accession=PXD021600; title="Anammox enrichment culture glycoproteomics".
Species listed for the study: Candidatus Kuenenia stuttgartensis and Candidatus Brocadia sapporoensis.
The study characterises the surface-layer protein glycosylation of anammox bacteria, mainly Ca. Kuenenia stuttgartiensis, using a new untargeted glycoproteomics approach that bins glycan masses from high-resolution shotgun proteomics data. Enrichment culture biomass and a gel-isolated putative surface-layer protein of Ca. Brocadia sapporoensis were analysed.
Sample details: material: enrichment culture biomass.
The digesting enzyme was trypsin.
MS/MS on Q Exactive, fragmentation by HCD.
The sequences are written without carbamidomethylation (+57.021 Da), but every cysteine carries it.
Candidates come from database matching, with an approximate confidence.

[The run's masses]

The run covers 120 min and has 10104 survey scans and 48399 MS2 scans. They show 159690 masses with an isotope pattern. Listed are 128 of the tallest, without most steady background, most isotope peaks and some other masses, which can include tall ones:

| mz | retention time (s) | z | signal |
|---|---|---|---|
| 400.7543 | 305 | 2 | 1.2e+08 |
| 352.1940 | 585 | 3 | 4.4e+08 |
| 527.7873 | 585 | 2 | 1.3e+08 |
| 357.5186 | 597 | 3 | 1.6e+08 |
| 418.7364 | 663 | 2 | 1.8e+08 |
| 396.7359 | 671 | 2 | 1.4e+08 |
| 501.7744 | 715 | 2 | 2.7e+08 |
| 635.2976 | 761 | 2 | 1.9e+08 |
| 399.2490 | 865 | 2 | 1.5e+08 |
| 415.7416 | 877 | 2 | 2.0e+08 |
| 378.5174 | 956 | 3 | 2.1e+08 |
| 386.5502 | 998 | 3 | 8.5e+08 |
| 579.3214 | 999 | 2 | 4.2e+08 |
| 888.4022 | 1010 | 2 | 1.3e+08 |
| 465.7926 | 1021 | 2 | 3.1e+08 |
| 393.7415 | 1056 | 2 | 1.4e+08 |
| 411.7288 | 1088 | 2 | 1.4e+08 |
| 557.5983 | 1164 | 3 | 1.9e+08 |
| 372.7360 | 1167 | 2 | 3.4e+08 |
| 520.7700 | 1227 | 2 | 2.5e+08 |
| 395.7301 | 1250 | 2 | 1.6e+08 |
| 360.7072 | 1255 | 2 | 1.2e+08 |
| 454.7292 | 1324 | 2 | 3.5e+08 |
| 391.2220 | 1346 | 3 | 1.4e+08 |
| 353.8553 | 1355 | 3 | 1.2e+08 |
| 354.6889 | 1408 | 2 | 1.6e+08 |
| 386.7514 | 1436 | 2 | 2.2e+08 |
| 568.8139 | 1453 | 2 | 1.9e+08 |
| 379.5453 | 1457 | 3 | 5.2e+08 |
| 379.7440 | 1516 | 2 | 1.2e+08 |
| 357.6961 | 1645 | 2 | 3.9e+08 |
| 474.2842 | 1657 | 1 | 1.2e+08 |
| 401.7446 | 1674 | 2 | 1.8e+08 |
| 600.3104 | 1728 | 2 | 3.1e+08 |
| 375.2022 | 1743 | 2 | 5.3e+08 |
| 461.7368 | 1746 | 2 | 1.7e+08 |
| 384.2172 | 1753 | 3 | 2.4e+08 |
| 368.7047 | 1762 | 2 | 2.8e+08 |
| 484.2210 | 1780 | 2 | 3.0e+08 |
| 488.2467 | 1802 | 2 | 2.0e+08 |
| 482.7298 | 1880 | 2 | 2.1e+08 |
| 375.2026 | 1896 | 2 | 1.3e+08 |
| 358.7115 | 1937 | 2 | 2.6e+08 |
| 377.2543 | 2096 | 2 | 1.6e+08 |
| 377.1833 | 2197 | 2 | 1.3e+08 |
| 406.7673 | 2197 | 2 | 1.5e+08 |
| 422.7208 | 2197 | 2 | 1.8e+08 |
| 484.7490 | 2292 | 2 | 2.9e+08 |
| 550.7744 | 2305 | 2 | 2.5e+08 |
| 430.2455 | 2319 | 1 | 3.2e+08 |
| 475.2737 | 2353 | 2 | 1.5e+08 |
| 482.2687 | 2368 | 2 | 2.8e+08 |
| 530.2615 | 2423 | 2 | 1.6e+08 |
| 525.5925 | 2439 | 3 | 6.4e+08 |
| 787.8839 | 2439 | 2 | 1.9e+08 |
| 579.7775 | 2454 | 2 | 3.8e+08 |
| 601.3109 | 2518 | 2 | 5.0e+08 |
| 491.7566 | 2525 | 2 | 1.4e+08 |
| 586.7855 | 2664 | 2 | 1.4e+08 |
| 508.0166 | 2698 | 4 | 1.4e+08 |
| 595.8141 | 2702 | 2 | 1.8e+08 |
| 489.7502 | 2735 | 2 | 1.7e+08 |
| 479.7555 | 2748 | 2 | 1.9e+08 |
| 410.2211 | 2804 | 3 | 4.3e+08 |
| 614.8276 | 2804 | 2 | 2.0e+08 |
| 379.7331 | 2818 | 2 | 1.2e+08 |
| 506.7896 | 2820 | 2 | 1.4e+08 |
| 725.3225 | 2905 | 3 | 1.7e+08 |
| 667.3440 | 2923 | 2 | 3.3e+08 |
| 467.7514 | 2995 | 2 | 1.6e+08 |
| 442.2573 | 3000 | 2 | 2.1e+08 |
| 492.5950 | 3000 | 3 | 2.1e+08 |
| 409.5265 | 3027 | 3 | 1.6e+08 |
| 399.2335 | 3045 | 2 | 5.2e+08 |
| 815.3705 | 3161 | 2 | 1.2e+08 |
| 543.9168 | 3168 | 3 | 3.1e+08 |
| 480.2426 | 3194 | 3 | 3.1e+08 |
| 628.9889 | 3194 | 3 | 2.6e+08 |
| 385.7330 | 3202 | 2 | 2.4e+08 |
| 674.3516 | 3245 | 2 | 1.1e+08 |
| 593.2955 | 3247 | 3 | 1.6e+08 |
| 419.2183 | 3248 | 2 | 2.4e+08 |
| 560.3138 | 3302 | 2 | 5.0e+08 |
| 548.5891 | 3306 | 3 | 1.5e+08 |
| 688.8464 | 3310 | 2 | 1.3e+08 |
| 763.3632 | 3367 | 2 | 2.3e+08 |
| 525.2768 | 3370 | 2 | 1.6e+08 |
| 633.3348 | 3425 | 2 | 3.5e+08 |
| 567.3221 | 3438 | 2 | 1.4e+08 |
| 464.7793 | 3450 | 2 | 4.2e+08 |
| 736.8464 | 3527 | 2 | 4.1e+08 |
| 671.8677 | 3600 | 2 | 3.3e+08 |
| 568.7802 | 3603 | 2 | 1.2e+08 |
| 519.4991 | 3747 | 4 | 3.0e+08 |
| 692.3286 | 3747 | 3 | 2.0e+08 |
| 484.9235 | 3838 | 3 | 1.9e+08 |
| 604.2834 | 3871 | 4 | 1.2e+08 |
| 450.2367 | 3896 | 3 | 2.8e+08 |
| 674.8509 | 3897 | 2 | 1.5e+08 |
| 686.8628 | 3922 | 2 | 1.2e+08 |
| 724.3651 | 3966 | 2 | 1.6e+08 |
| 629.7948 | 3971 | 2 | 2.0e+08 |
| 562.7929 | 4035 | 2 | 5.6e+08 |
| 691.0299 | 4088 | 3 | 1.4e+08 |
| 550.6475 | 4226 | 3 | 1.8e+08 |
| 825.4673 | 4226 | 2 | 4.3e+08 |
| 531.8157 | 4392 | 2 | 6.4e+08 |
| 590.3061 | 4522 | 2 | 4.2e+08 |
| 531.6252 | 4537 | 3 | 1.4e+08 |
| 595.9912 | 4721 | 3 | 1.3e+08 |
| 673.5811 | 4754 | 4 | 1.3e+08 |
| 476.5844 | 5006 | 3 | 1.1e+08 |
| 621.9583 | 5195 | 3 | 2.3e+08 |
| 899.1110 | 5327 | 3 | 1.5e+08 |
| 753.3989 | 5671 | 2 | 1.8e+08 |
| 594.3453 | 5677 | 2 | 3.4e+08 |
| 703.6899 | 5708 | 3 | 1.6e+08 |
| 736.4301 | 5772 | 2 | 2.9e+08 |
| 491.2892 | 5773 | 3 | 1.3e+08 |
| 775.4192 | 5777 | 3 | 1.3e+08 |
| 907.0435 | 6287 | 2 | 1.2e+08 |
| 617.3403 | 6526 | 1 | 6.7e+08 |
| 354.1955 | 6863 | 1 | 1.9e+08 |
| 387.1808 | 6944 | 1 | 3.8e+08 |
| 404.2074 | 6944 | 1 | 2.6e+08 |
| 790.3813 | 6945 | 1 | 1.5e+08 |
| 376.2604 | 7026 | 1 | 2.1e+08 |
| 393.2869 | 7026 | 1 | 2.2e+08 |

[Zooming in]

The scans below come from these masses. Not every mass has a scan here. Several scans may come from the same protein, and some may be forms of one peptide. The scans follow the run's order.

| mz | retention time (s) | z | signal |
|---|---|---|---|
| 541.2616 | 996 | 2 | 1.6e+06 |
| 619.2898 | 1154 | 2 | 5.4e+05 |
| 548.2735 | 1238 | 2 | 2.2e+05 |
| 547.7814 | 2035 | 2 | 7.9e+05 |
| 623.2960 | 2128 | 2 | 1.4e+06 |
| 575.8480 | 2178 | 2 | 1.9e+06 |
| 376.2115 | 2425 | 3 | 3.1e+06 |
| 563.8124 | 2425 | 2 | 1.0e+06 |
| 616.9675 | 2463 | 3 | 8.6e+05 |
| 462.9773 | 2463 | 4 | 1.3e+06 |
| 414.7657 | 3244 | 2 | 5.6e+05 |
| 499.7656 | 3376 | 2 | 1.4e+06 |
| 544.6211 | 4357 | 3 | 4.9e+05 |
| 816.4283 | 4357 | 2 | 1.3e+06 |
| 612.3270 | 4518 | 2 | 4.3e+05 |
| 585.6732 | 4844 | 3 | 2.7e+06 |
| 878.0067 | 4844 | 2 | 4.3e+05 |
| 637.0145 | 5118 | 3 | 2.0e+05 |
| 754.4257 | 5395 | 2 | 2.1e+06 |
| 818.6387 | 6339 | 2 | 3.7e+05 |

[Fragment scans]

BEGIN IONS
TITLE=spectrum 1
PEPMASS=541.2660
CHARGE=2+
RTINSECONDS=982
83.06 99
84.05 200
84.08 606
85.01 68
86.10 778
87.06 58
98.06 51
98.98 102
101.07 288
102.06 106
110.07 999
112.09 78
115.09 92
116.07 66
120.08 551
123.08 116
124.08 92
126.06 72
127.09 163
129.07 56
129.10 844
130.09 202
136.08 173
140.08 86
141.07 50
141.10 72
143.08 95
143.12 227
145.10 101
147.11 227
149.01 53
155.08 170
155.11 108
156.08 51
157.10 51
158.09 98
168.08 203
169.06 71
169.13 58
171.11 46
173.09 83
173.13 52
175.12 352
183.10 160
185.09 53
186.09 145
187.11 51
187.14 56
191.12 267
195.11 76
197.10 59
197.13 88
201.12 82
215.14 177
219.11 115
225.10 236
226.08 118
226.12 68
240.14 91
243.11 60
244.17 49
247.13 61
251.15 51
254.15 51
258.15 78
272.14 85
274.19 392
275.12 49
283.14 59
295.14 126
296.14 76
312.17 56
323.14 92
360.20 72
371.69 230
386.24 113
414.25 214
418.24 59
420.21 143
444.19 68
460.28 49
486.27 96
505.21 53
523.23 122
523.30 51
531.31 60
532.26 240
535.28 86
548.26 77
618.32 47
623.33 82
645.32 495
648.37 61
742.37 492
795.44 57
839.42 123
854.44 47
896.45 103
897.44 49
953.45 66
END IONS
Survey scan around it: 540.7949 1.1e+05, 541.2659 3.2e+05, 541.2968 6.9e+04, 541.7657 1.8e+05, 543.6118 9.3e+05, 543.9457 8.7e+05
Interpretation: QGGPPPGMGQR
How sure: confident, 99%
Not ruled out: nothing close
Identified fragments:
mz,ion
84.05,imm Q-NH3
101.07,a1
112.09,imm R-NH3
158.09,a2
168.08,b2-H2O
169.06,b2-NH3
175.12,y1
186.09,b2
225.10,b3-H2O
226.08,b3-NH3
243.11,b3
323.14,b4-NH3
360.20,y3
371.69,y7²⁺
420.21,y8²⁺
532.26,precursor-H2O²⁺
548.26,y5
645.32,y6
742.37,y7
839.42,y8
896.45,y9

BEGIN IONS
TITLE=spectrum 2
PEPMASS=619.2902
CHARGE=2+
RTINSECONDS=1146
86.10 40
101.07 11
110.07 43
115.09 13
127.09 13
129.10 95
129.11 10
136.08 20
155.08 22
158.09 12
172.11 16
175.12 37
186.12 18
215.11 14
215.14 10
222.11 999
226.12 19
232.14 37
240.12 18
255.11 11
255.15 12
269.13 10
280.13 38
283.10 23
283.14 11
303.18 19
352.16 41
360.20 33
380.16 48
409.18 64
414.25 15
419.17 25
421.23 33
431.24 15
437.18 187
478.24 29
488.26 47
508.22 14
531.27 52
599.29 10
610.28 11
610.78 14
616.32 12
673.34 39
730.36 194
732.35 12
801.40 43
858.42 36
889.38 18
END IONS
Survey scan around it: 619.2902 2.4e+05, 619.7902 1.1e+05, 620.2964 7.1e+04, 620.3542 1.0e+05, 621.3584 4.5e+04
Interpretation: (pyro)-QGGGPGAGGQGAGAGR
How sure: confident, 99%
Not ruled out: nothing close
Identified fragments:
mz,ion
101.07,imm Q
129.11,imm R
158.09,y1-NH3
175.12,y1
215.11,y2-NH3
226.12,int PGA
232.14,y2
255.11,a4
269.13,int GGGP
283.10,b4
283.14,int GPGA
303.18,y3
352.16,a5
360.20,y4
380.16,b5
409.18,a6
419.17,b6-H2O
431.24,y5
437.18,b6
478.24,y12²⁺
488.26,y6
508.22,b7
599.29,y7-NH3
610.28,precursor-H2O²⁺
610.78,precursor-NH3²⁺
616.32,y7
673.34,y8
730.36,y9
801.40,y10
858.42,y11

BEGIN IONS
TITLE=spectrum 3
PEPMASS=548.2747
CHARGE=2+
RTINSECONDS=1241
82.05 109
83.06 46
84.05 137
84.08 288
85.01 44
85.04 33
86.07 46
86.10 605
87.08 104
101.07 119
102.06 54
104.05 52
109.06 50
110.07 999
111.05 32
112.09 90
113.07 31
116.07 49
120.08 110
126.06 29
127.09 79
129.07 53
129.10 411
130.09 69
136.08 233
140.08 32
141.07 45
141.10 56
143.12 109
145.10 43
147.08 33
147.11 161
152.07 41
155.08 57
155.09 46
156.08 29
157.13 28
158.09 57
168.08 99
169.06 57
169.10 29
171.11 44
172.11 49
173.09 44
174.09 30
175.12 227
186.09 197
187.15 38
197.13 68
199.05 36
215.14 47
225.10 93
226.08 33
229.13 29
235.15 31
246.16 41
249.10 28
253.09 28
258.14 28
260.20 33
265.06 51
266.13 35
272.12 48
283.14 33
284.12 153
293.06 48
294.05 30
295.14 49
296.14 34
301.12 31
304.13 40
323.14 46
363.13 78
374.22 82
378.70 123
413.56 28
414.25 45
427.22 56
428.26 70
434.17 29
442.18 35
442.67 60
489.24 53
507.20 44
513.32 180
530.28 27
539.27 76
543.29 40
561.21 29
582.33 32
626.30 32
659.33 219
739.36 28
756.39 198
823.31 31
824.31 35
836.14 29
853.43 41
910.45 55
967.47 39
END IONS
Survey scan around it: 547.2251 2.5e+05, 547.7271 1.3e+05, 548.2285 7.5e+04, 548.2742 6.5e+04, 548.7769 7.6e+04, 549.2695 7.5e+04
Interpretation: unidentified

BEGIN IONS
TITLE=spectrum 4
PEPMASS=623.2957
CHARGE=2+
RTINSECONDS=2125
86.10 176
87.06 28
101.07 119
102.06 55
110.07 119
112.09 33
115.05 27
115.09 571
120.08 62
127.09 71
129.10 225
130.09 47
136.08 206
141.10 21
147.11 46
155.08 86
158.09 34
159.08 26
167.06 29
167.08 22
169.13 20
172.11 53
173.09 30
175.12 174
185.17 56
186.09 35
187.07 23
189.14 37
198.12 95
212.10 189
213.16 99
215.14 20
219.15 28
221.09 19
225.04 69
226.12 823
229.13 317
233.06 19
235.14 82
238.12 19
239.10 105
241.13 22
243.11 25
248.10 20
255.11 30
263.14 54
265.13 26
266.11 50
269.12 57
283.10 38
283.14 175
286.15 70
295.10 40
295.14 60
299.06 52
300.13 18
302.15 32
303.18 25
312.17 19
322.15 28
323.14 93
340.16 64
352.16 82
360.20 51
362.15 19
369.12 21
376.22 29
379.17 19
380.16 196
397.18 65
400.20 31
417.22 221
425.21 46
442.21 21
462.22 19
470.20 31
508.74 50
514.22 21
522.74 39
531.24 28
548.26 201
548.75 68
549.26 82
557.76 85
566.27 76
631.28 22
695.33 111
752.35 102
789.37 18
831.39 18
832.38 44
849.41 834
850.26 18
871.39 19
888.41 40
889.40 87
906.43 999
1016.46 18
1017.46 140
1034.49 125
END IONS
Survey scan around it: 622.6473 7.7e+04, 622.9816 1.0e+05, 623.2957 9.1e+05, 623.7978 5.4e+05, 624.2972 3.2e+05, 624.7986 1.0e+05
Interpretation: GGPQGPGFMGGQR
How sure: confident, 99%
Not ruled out: nothing close
Identified fragments:
mz,ion
87.06,a2
101.07,imm Q
112.09,imm R-NH3
115.05,b2
120.08,imm F
127.09,int GP-CO
155.08,int GP
158.09,y1-NH3
175.12,y1
186.09,int QG
198.12,int PQ-CO
212.10,b3
226.12,int PQ
243.11,int GGQ
283.14,int GPQ
286.15,y2-NH3
302.15,int PGF
303.18,y2
312.17,a4
322.15,b4-H2O
323.14,b4-NH3
340.16,b4
360.20,y3
379.17,b5-H2O
380.16,b5-NH3
397.18,b5
400.20,y4-NH3
417.22,y4
425.21,y8²⁺
531.24,y5-NH3
548.26,y5
557.76,y11-NH3²⁺
566.27,y11²⁺
695.33,y6
752.35,y7
832.38,y8-NH3
849.41,y8
889.40,y9-NH3
906.43,y9
1017.46,y10-NH3
1034.49,y10

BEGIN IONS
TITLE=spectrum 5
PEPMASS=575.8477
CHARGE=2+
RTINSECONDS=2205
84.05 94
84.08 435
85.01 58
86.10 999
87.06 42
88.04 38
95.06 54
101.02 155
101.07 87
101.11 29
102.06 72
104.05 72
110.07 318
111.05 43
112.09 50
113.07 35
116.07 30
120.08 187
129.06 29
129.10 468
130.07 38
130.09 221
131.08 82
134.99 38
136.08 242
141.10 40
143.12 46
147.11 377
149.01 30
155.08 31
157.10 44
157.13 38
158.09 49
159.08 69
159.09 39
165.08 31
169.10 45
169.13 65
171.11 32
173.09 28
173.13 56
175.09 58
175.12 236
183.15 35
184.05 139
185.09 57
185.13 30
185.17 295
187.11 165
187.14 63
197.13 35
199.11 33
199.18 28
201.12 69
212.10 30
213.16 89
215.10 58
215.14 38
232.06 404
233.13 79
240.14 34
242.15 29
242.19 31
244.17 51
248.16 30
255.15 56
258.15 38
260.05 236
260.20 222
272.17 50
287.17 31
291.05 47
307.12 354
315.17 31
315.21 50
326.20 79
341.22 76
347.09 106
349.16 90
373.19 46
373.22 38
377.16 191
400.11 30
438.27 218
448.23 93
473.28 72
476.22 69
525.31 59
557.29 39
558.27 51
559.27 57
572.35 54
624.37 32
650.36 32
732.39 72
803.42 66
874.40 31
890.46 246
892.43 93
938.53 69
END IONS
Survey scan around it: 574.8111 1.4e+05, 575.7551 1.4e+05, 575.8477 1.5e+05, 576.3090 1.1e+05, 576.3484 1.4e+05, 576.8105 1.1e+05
Interpretation: VLSGGIVSPPPK
How sure: confident, 99%
Not ruled out: nothing close
Identified fragments:
mz,ion
84.08,imm K-NH3
86.10,imm L/I
101.11,imm K
129.10,y1-H2O
130.09,y1-NH3
147.11,y1
185.17,a2
213.16,b2
240.14,int LSG-H2O
244.17,y2
258.15,int LSG
315.17,int LSGG
341.22,y3
438.27,y4
525.31,y5
624.37,y6
938.53,y10

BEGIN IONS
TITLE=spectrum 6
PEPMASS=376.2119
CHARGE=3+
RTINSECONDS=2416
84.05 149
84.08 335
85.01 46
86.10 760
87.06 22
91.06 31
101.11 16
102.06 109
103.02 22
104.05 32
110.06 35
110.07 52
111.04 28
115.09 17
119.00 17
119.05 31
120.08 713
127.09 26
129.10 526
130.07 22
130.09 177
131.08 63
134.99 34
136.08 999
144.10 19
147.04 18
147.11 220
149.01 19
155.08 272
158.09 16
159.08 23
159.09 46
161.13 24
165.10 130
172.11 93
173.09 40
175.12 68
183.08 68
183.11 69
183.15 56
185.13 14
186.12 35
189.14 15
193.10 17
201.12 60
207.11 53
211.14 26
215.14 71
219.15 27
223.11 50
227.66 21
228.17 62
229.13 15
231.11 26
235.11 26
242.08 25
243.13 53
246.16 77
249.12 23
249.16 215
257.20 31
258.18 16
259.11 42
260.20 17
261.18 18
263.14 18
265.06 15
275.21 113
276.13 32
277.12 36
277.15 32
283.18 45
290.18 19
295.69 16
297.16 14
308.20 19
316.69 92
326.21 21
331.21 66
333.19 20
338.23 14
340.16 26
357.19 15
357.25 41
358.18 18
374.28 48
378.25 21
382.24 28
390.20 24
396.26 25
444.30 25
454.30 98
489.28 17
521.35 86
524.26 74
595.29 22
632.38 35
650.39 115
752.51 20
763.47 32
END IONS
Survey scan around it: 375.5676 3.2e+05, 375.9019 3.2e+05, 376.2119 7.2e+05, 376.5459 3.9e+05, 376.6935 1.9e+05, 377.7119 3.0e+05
Interpretation: EAYIEFVKK
How sure: confident, 99%
Not ruled out: nothing close
Identified fragments:
mz,ion
84.05,imm E-H2O
84.08,imm K-NH3
86.10,imm L/I
101.11,imm K
102.06,a1
120.08,imm F
129.10,y1-H2O
130.09,y1-NH3
136.08,imm Y
147.11,y1
173.09,a2
183.08,b2-H2O
207.11,int AY-CO
215.14,int IE-CO
228.17,int VK
235.11,int AY
243.13,int IE
249.12,int EF-CO
249.16,int YI-CO
257.20,y2-H2O
258.18,y2-NH3
259.11,int EF-H2O
261.18,y4²⁺
275.21,y2
277.12,int EF
277.15,int YI
316.69,y5-H2O²⁺
357.25,y3-NH3
374.28,y3
382.24,y6²⁺
390.20,int IEF
521.35,y4
632.38,y5-H2O
650.39,y5
763.47,y6

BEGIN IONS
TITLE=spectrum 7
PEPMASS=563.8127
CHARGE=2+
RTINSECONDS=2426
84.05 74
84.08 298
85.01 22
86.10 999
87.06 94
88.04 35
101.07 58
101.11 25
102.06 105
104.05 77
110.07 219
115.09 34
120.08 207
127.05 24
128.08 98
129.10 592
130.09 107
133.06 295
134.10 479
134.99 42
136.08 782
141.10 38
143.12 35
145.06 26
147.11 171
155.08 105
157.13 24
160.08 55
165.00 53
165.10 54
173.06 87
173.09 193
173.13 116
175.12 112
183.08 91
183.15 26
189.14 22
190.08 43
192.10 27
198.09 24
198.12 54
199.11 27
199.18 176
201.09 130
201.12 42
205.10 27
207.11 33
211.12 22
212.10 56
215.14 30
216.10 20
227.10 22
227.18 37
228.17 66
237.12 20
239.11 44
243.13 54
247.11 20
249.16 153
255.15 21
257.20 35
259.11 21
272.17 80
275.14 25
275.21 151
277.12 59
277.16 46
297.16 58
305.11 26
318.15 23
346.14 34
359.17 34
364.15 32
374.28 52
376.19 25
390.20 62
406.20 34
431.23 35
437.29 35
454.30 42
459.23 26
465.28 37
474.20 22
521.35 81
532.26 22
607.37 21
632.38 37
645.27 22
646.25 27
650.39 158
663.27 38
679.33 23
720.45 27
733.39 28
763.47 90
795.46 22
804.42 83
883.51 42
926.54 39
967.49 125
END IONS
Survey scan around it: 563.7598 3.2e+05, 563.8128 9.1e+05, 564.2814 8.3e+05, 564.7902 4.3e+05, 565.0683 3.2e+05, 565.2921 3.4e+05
Same neutral mass as scan 6, at another charge and at about the same time. The peaks in common include scan 6's y1, y2, y3, y4, y5 and y6.
Interpretation: EAYIEFVKK
How sure: confident, 99%
Not ruled out: nothing close
Identified fragments:
mz,ion
84.05,imm E-H2O
84.08,imm K-NH3
86.10,imm L/I
101.11,imm K
102.06,a1
120.08,imm F
129.10,y1-H2O
130.09,y1-NH3
136.08,imm Y
147.11,y1
173.09,a2
183.08,b2-H2O
201.09,b2
257.20,y2-H2O
275.21,y2
346.14,b3-H2O
364.15,b3
374.28,y3
376.19,int EFV
390.20,int IEF
406.20,int YIE
459.23,b4-H2O
521.35,y4
632.38,y5-H2O
650.39,y5
763.47,y6
926.54,y7

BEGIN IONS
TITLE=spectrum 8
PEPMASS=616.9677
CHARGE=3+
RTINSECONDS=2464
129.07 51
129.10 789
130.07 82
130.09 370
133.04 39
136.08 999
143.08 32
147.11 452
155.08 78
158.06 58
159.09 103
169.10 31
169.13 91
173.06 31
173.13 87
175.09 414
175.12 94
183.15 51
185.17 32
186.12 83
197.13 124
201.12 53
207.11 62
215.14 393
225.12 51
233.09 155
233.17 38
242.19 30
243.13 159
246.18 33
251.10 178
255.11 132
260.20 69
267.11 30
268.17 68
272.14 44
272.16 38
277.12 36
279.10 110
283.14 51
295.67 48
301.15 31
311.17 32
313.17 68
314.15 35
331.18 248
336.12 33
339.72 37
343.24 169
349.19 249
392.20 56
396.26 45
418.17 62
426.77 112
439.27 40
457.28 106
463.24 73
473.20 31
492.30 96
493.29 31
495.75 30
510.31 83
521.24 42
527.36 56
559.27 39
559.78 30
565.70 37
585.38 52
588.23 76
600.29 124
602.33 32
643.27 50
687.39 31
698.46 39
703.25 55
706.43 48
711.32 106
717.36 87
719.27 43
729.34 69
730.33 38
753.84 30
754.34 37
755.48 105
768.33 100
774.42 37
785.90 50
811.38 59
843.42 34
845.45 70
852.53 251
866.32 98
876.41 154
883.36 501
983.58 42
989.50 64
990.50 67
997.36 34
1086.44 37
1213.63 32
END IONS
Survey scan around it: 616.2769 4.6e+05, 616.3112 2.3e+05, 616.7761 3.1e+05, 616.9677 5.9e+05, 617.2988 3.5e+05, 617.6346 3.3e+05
Interpretation: YDGDGKDDMPGLKNPVK
How sure: confident, 99%
Not ruled out: nothing close
Identified fragments:
mz,ion
129.10,y1-H2O
130.09,y1-NH3
136.08,imm Y
147.11,y1
246.18,y2
251.10,a2
268.17,int PGL
279.10,b2
301.15,int DGK
311.17,int NPV
336.12,b3
343.24,y3
396.26,int PGLK
426.77,y8²⁺
439.27,y4-H2O
457.28,y4
492.30,y9²⁺
510.31,int PGLKN
585.38,y5
698.46,y6
753.84,b14²⁺
754.34,b14²⁺ iso1
755.48,y7
785.90,y15²⁺
843.42,y16²⁺
852.53,y8
866.32,b8
983.58,y9
997.36,b9
1213.63,y11

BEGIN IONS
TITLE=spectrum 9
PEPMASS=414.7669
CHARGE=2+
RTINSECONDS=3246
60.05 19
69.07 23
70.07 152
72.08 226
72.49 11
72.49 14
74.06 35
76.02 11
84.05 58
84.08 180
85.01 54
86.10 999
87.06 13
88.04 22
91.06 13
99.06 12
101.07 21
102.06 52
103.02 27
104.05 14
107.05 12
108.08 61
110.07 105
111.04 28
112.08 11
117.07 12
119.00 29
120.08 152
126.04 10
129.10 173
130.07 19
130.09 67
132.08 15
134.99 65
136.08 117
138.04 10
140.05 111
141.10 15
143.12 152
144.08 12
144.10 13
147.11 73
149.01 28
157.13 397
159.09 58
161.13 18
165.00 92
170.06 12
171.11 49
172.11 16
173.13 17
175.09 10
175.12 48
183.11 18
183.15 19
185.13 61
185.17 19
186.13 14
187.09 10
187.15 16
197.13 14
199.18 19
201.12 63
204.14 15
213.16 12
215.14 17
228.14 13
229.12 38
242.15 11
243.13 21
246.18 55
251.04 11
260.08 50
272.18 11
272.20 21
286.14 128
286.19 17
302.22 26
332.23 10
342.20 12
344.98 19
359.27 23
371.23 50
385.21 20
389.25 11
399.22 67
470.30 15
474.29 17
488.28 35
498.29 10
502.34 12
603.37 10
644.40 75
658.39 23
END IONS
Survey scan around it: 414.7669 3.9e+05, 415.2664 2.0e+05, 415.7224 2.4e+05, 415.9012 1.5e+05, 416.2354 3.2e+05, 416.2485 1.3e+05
Interpretation: ALGIDLVK
How sure: confident, 99%
Not ruled out: nothing close
Identified fragments:
mz,ion
72.08,imm V
84.08,imm K-NH3
86.10,imm L/I
88.04,imm D
129.10,y1-H2O
130.09,y1-NH3
147.11,y1
157.13,a2
185.13,b2
242.15,b3
246.18,y2
286.14,int GID
342.20,int IDL
359.27,y3
399.22,int LGID
474.29,y4
644.40,y6

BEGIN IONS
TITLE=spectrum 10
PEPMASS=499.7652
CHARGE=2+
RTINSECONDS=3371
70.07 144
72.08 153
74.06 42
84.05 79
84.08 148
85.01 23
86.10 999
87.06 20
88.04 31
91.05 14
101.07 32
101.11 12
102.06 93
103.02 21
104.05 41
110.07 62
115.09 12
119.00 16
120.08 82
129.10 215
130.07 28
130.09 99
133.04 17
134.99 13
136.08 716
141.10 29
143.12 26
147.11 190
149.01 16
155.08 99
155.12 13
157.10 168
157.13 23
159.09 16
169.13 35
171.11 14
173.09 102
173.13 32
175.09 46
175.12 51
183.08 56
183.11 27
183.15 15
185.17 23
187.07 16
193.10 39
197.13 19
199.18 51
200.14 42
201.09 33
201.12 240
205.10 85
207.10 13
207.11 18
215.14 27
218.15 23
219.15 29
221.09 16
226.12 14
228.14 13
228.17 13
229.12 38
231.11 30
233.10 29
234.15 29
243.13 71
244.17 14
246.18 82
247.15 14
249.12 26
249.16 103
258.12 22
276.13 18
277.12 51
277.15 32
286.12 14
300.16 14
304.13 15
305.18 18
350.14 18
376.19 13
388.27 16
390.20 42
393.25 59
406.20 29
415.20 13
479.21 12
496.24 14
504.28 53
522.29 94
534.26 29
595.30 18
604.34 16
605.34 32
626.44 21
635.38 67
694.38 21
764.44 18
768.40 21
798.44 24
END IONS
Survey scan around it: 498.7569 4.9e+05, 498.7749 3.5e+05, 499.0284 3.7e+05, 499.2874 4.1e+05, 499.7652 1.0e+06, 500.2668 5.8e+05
Against scan 7, the neutral mass is about 128.09 Da lighter. The peaks in common include that scan's b2 and y1. Shifted by that mass: scan 7's y3 to 246.18 (y2 here), y4 to 393.25 (y3 here), y5 to 522.29 (y4 here), y6 to 635.38 (y5 here), y7 to 798.44 (y6 here).
Interpretation: EAYIEFVK
How sure: confident, 99%
Not ruled out: nothing close
Identified fragments:
mz,ion
72.08,imm V
84.05,imm E-H2O
84.08,imm K-NH3
86.10,imm L/I
101.11,imm K
102.06,a1
120.08,imm F
129.10,y1-H2O
130.09,y1-NH3
136.08,imm Y
147.11,y1
173.09,a2
183.08,b2-H2O
201.09,b2
215.14,int IE-CO
219.15,int FV-CO
228.17,y2-H2O
243.13,int IE
246.18,y2
247.15,int FV
249.12,int EF-CO
249.16,int YI-CO
277.12,int EF
277.15,int YI
376.19,int EFV
390.20,int IEF
393.25,y3
406.20,int YIE
504.28,y4-H2O
522.29,y4
635.38,y5
798.44,y6

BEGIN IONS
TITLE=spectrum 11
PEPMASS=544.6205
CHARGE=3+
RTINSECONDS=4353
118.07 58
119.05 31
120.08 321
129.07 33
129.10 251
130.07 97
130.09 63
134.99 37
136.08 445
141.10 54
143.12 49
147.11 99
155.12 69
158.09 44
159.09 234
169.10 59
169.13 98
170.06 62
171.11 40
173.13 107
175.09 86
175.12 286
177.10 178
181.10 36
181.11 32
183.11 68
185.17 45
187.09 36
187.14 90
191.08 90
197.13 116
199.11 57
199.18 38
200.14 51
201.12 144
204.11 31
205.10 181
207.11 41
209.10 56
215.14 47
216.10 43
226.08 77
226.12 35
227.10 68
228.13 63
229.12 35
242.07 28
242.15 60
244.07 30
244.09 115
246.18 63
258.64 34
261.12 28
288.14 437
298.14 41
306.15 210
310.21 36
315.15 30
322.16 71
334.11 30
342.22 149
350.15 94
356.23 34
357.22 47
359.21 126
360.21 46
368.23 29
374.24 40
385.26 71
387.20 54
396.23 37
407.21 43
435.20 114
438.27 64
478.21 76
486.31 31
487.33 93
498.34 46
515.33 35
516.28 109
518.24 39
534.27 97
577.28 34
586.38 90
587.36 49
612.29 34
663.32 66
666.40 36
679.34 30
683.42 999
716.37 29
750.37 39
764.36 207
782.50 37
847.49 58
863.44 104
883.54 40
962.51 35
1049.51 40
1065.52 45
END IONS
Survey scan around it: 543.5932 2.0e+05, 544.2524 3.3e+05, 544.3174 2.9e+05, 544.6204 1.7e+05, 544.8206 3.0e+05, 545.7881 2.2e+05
Interpretation: YWQVENEPVIQVK
How sure: confident, 99%
Not ruled out: nothing close
Identified fragments:
mz,ion
129.10,y1-H2O
130.09,y1-NH3
136.08,imm Y
147.11,y1
159.09,imm W
246.18,y2
322.16,a2
350.15,b2
356.23,y3-H2O
357.22,y3-NH3
374.24,y3
478.21,b3
487.33,y4
577.28,b4

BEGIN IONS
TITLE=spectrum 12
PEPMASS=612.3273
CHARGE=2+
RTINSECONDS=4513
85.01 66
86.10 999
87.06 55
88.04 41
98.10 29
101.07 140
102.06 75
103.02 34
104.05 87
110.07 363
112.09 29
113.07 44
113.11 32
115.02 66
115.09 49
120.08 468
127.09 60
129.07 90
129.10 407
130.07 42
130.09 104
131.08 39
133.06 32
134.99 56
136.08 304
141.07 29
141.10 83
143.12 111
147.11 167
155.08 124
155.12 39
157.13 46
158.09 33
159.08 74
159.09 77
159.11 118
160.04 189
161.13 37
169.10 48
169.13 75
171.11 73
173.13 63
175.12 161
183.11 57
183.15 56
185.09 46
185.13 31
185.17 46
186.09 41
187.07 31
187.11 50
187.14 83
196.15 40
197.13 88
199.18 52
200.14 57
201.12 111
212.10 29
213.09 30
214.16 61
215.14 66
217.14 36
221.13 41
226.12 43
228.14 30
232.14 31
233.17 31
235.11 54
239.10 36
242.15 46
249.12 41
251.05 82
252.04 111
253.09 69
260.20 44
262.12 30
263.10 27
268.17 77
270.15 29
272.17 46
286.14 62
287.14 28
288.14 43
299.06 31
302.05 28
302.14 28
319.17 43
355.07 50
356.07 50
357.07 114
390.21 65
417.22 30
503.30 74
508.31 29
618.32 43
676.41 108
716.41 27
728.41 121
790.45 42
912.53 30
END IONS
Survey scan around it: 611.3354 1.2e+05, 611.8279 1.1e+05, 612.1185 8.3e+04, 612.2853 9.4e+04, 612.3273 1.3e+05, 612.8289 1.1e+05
Interpretation: GAGTFNPATFLK
How sure: confident, 99%
Not ruled out: nothing close
Identified fragments:
mz,ion
86.10,imm L/I
87.06,imm N
101.07,a2
120.08,imm F
129.07,b2
129.10,y1-H2O
130.09,y1-NH3
147.11,y1
158.09,a3
186.09,b3
260.20,y2
270.15,int PAT
287.14,b4
417.22,int PATF
508.31,y4
676.41,y6
790.45,y7

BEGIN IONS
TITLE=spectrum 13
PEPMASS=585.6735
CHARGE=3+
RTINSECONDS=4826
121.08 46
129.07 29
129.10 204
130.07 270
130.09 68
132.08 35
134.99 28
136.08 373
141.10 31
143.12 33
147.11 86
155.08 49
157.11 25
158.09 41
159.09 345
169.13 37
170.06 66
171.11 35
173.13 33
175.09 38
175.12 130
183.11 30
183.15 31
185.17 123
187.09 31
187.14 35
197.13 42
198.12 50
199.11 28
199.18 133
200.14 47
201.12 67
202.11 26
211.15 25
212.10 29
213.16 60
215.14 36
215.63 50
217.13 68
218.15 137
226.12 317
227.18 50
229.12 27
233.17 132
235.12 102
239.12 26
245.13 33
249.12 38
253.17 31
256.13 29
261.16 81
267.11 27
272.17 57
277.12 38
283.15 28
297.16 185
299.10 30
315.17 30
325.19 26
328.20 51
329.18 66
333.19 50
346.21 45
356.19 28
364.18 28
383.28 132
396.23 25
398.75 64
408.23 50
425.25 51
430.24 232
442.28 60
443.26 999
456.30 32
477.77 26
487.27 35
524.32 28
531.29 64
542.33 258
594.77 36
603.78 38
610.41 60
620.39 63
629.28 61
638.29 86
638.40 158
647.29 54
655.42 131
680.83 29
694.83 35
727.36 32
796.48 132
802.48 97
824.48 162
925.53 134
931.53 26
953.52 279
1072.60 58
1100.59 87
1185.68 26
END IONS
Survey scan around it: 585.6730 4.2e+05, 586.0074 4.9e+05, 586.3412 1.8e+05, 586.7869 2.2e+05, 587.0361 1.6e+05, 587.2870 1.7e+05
Interpretation: LLRPGTWEFIVPQAK
How sure: confident, 99%
Not ruled out: nothing close
Identified fragments:
mz,ion
129.10,y1-H2O
130.09,y1-NH3
147.11,y1
155.08,int PG
159.09,imm W
169.13,int VP-CO
185.17,int IV-CO
197.13,int VP
198.12,int PQ-CO
199.18,a2
200.14,y2-H2O
201.12,y2-NH3
213.16,int IV
218.15,y2
226.12,int PQ
227.18,b2
233.17,int FI-CO
249.12,int EF-CO
256.13,int PGT
261.16,int FI
277.12,int EF
297.16,int PQA
325.19,int VPQ
328.20,y3-H2O
329.18,y3-NH3
346.21,y3
383.28,b3
396.23,int VPQA
425.25,y4-H2O
443.26,y4
542.33,y5
610.41,a6
620.39,b6-H2O
638.40,b6
655.42,y6
796.48,a7
802.48,y7
824.48,b7
925.53,a8
931.53,y8
953.52,b8
1072.60,a9
1100.59,b9

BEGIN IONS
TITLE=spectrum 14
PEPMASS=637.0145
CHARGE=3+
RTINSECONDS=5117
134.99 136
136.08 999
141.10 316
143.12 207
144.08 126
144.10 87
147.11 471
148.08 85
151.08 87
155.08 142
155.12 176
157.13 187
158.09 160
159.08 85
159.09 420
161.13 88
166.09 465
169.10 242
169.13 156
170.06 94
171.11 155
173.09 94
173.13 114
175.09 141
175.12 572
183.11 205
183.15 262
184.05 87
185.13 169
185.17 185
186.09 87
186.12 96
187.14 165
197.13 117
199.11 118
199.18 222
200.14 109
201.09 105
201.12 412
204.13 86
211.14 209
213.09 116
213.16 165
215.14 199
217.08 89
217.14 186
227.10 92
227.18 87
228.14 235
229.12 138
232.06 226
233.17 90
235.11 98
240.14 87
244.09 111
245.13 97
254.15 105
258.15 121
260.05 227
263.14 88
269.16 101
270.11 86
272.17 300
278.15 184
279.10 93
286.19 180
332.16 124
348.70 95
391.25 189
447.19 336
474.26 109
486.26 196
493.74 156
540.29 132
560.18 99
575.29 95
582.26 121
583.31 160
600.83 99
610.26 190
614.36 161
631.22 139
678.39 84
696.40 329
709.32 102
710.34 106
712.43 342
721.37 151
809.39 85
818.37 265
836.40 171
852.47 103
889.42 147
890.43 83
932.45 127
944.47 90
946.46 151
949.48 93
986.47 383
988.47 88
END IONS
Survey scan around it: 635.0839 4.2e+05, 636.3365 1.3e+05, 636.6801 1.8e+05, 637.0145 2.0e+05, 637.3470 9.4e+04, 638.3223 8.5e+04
Interpretation: LLKEDLPLPAYDYVMK as its M+1 isotope
How sure: fairly confident, 90%
Not ruled out: nothing close
Identified fragments:
mz,ion
136.08,imm Y
147.11,y1
169.13,b3-H2O²⁺
199.18,a2
227.18,b2
278.15,y2
332.16,int PAY
447.19,int PAYD
486.26,int LKED
493.74,y8²⁺
540.29,y4
610.26,int PAYDY
709.32,int PAYDYV
712.43,b6
889.42,y7
986.47,y8

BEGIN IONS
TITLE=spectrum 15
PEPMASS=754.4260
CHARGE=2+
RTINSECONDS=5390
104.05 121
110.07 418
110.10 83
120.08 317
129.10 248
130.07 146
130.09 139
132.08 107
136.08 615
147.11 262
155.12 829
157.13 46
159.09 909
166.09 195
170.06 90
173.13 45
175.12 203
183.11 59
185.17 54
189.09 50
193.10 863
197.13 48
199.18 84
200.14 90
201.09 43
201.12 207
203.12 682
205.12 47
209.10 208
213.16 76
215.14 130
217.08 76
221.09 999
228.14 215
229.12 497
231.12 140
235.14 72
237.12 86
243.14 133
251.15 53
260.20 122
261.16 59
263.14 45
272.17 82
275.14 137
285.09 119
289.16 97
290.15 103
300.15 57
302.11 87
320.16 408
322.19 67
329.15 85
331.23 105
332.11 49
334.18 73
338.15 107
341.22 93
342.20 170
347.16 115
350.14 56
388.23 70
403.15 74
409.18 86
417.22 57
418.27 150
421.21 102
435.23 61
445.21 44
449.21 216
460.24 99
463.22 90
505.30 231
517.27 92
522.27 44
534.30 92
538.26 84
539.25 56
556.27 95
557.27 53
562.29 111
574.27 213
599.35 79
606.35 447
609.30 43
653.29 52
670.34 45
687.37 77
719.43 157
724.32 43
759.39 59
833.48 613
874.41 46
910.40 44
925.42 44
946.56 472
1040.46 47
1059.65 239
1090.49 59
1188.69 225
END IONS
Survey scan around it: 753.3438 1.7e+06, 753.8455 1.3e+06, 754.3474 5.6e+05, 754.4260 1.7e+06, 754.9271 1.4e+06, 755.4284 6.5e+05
Interpretation: GYVELINITSSAIK
How sure: confident, 99%
Not ruled out: nothing close
Identified fragments:
mz,ion
129.10,y1-H2O
130.09,y1-NH3
136.08,imm Y
147.11,y1
193.10,a2
221.09,b2
260.20,y2
320.16,b3
331.23,y3
341.22,int LIN
342.20,int VEL
347.16,int TSSA
418.27,y4
421.21,a4
449.21,b4
505.30,y5
534.30,a5
562.29,b5
606.35,y6
719.43,y7
833.48,y8
946.56,y9
1059.65,y10
1188.69,y11

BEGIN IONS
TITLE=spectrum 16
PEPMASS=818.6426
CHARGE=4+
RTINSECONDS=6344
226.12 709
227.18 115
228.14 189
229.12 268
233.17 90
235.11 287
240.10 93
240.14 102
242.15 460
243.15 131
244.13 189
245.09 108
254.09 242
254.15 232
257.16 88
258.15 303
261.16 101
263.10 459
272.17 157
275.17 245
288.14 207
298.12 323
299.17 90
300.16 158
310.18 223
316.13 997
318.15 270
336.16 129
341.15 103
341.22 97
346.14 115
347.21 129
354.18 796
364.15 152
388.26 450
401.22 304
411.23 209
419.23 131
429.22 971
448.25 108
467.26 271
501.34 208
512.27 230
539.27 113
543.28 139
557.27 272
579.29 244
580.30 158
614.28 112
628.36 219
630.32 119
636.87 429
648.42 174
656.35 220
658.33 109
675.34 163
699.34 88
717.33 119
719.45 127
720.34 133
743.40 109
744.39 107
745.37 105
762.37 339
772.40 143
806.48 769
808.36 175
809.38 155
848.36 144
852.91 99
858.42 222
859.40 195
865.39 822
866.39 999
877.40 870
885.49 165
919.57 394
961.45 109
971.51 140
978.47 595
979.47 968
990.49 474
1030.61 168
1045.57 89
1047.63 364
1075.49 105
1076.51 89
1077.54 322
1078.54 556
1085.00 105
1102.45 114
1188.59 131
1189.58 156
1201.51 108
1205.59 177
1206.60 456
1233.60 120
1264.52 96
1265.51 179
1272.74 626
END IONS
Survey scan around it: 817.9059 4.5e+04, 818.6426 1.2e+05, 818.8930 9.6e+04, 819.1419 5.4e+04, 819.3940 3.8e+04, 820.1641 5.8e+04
Interpretation: ALDKDSIDIFDFHWFDDSIIDSYTTYK as its M+1 isotope
How sure: confident, 99%
Not ruled out: nothing close
Identified fragments:
mz,ion
272.17,a3
300.16,b3
310.18,y2
411.23,y3
512.27,y4
543.28,b5
630.32,b6
675.34,y5
743.40,b7
762.37,y6
858.42,b8
859.40,y7-H2O
877.40,y7
971.51,b9
990.49,y8
1075.49,b18-H2O²⁺
1233.60,b11

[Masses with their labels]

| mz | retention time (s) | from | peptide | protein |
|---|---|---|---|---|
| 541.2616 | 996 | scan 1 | QGGPPPGMGQR | Asl1-like glycosyl hydrolase catalytic domain-containing protein (Q1PUP1) |
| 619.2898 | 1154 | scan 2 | (pyro)-QGGGPGAGGQGAGAGR | Asl1-like glycosyl hydrolase catalytic domain-containing protein (Q1PUP1) |
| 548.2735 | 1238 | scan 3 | unlabelled | - |
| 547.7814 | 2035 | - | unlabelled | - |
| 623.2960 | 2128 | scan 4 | GGPQGPGFMGGQR | Asl1-like glycosyl hydrolase catalytic domain-containing protein (Q1PUP1) |
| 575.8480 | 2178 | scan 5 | VLSGGIVSPPPK | Asl1-like glycosyl hydrolase catalytic domain-containing protein (Q1PUP1) |
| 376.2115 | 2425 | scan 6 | EAYIEFVKK | Asl1-like glycosyl hydrolase catalytic domain-containing protein (Q1PUP1) |
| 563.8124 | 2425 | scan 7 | EAYIEFVKK | Asl1-like glycosyl hydrolase catalytic domain-containing protein (Q1PUP1) |
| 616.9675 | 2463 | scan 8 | YDGDGKDDMPGLKNPVK | Asl1-like glycosyl hydrolase catalytic domain-containing protein (Q1PUP1) |
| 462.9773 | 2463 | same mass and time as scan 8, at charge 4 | YDGDGKDDMPGLKNPVK | Asl1-like glycosyl hydrolase catalytic domain-containing protein (Q1PUP1) |
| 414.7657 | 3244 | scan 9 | ALGIDLVK | GlyQ |
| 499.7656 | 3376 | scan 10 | EAYIEFVK | Asl1-like glycosyl hydrolase catalytic domain-containing protein (Q1PUP1) |
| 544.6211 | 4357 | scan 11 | YWQVENEPVIQVK | Asl1-like glycosyl hydrolase catalytic domain-containing protein (Q1PUP1) |
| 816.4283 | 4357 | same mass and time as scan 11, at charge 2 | YWQVENEPVIQVK | Asl1-like glycosyl hydrolase catalytic domain-containing protein (Q1PUP1) |
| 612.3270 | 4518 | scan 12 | GAGTFNPATFLK | GlyQ |
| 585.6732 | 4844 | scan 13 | LLRPGTWEFIVPQAK | Asl1-like glycosyl hydrolase catalytic domain-containing protein (Q1PUP1) |
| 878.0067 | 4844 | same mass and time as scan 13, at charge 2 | LLRPGTWEFIVPQAK | Asl1-like glycosyl hydrolase catalytic domain-containing protein (Q1PUP1) |
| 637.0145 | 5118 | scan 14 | LLKEDLPLPAYDYVMK as its M+1 isotope | GlyQ |
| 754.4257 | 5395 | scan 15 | GYVELINITSSAIK | Asl1-like glycosyl hydrolase catalytic domain-containing protein (Q1PUP1) |
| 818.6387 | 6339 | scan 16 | ALDKDSIDIFDFHWFDDSIIDSYTTYK as its M+1 isotope | Asl1-like glycosyl hydrolase catalytic domain-containing protein (Q1PUP1) |

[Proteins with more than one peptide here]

- Scans 1, 2, 4, 5, 6, 7, 8, 10, 11, 13, 15 and 16: 11 peptides of Asl1-like glycosyl hydrolase catalytic domain-containing protein (KsCSTR_38890, Q1PUP1, Kuenenia stuttgartiensis). These scans cover residues 141-164, 169-198, 201-240, 261-274, 282-293 and 309-335 of its 757 residues.
- Scans 9, 12 and 14: 3 peptides of Glycine--tRNA ligase alpha subunit (GlyQ, Q1PZM0, Kuenenia stuttgartiensis). These scans cover residues 30-41, 98-105 and 223-238 of its 295 residues.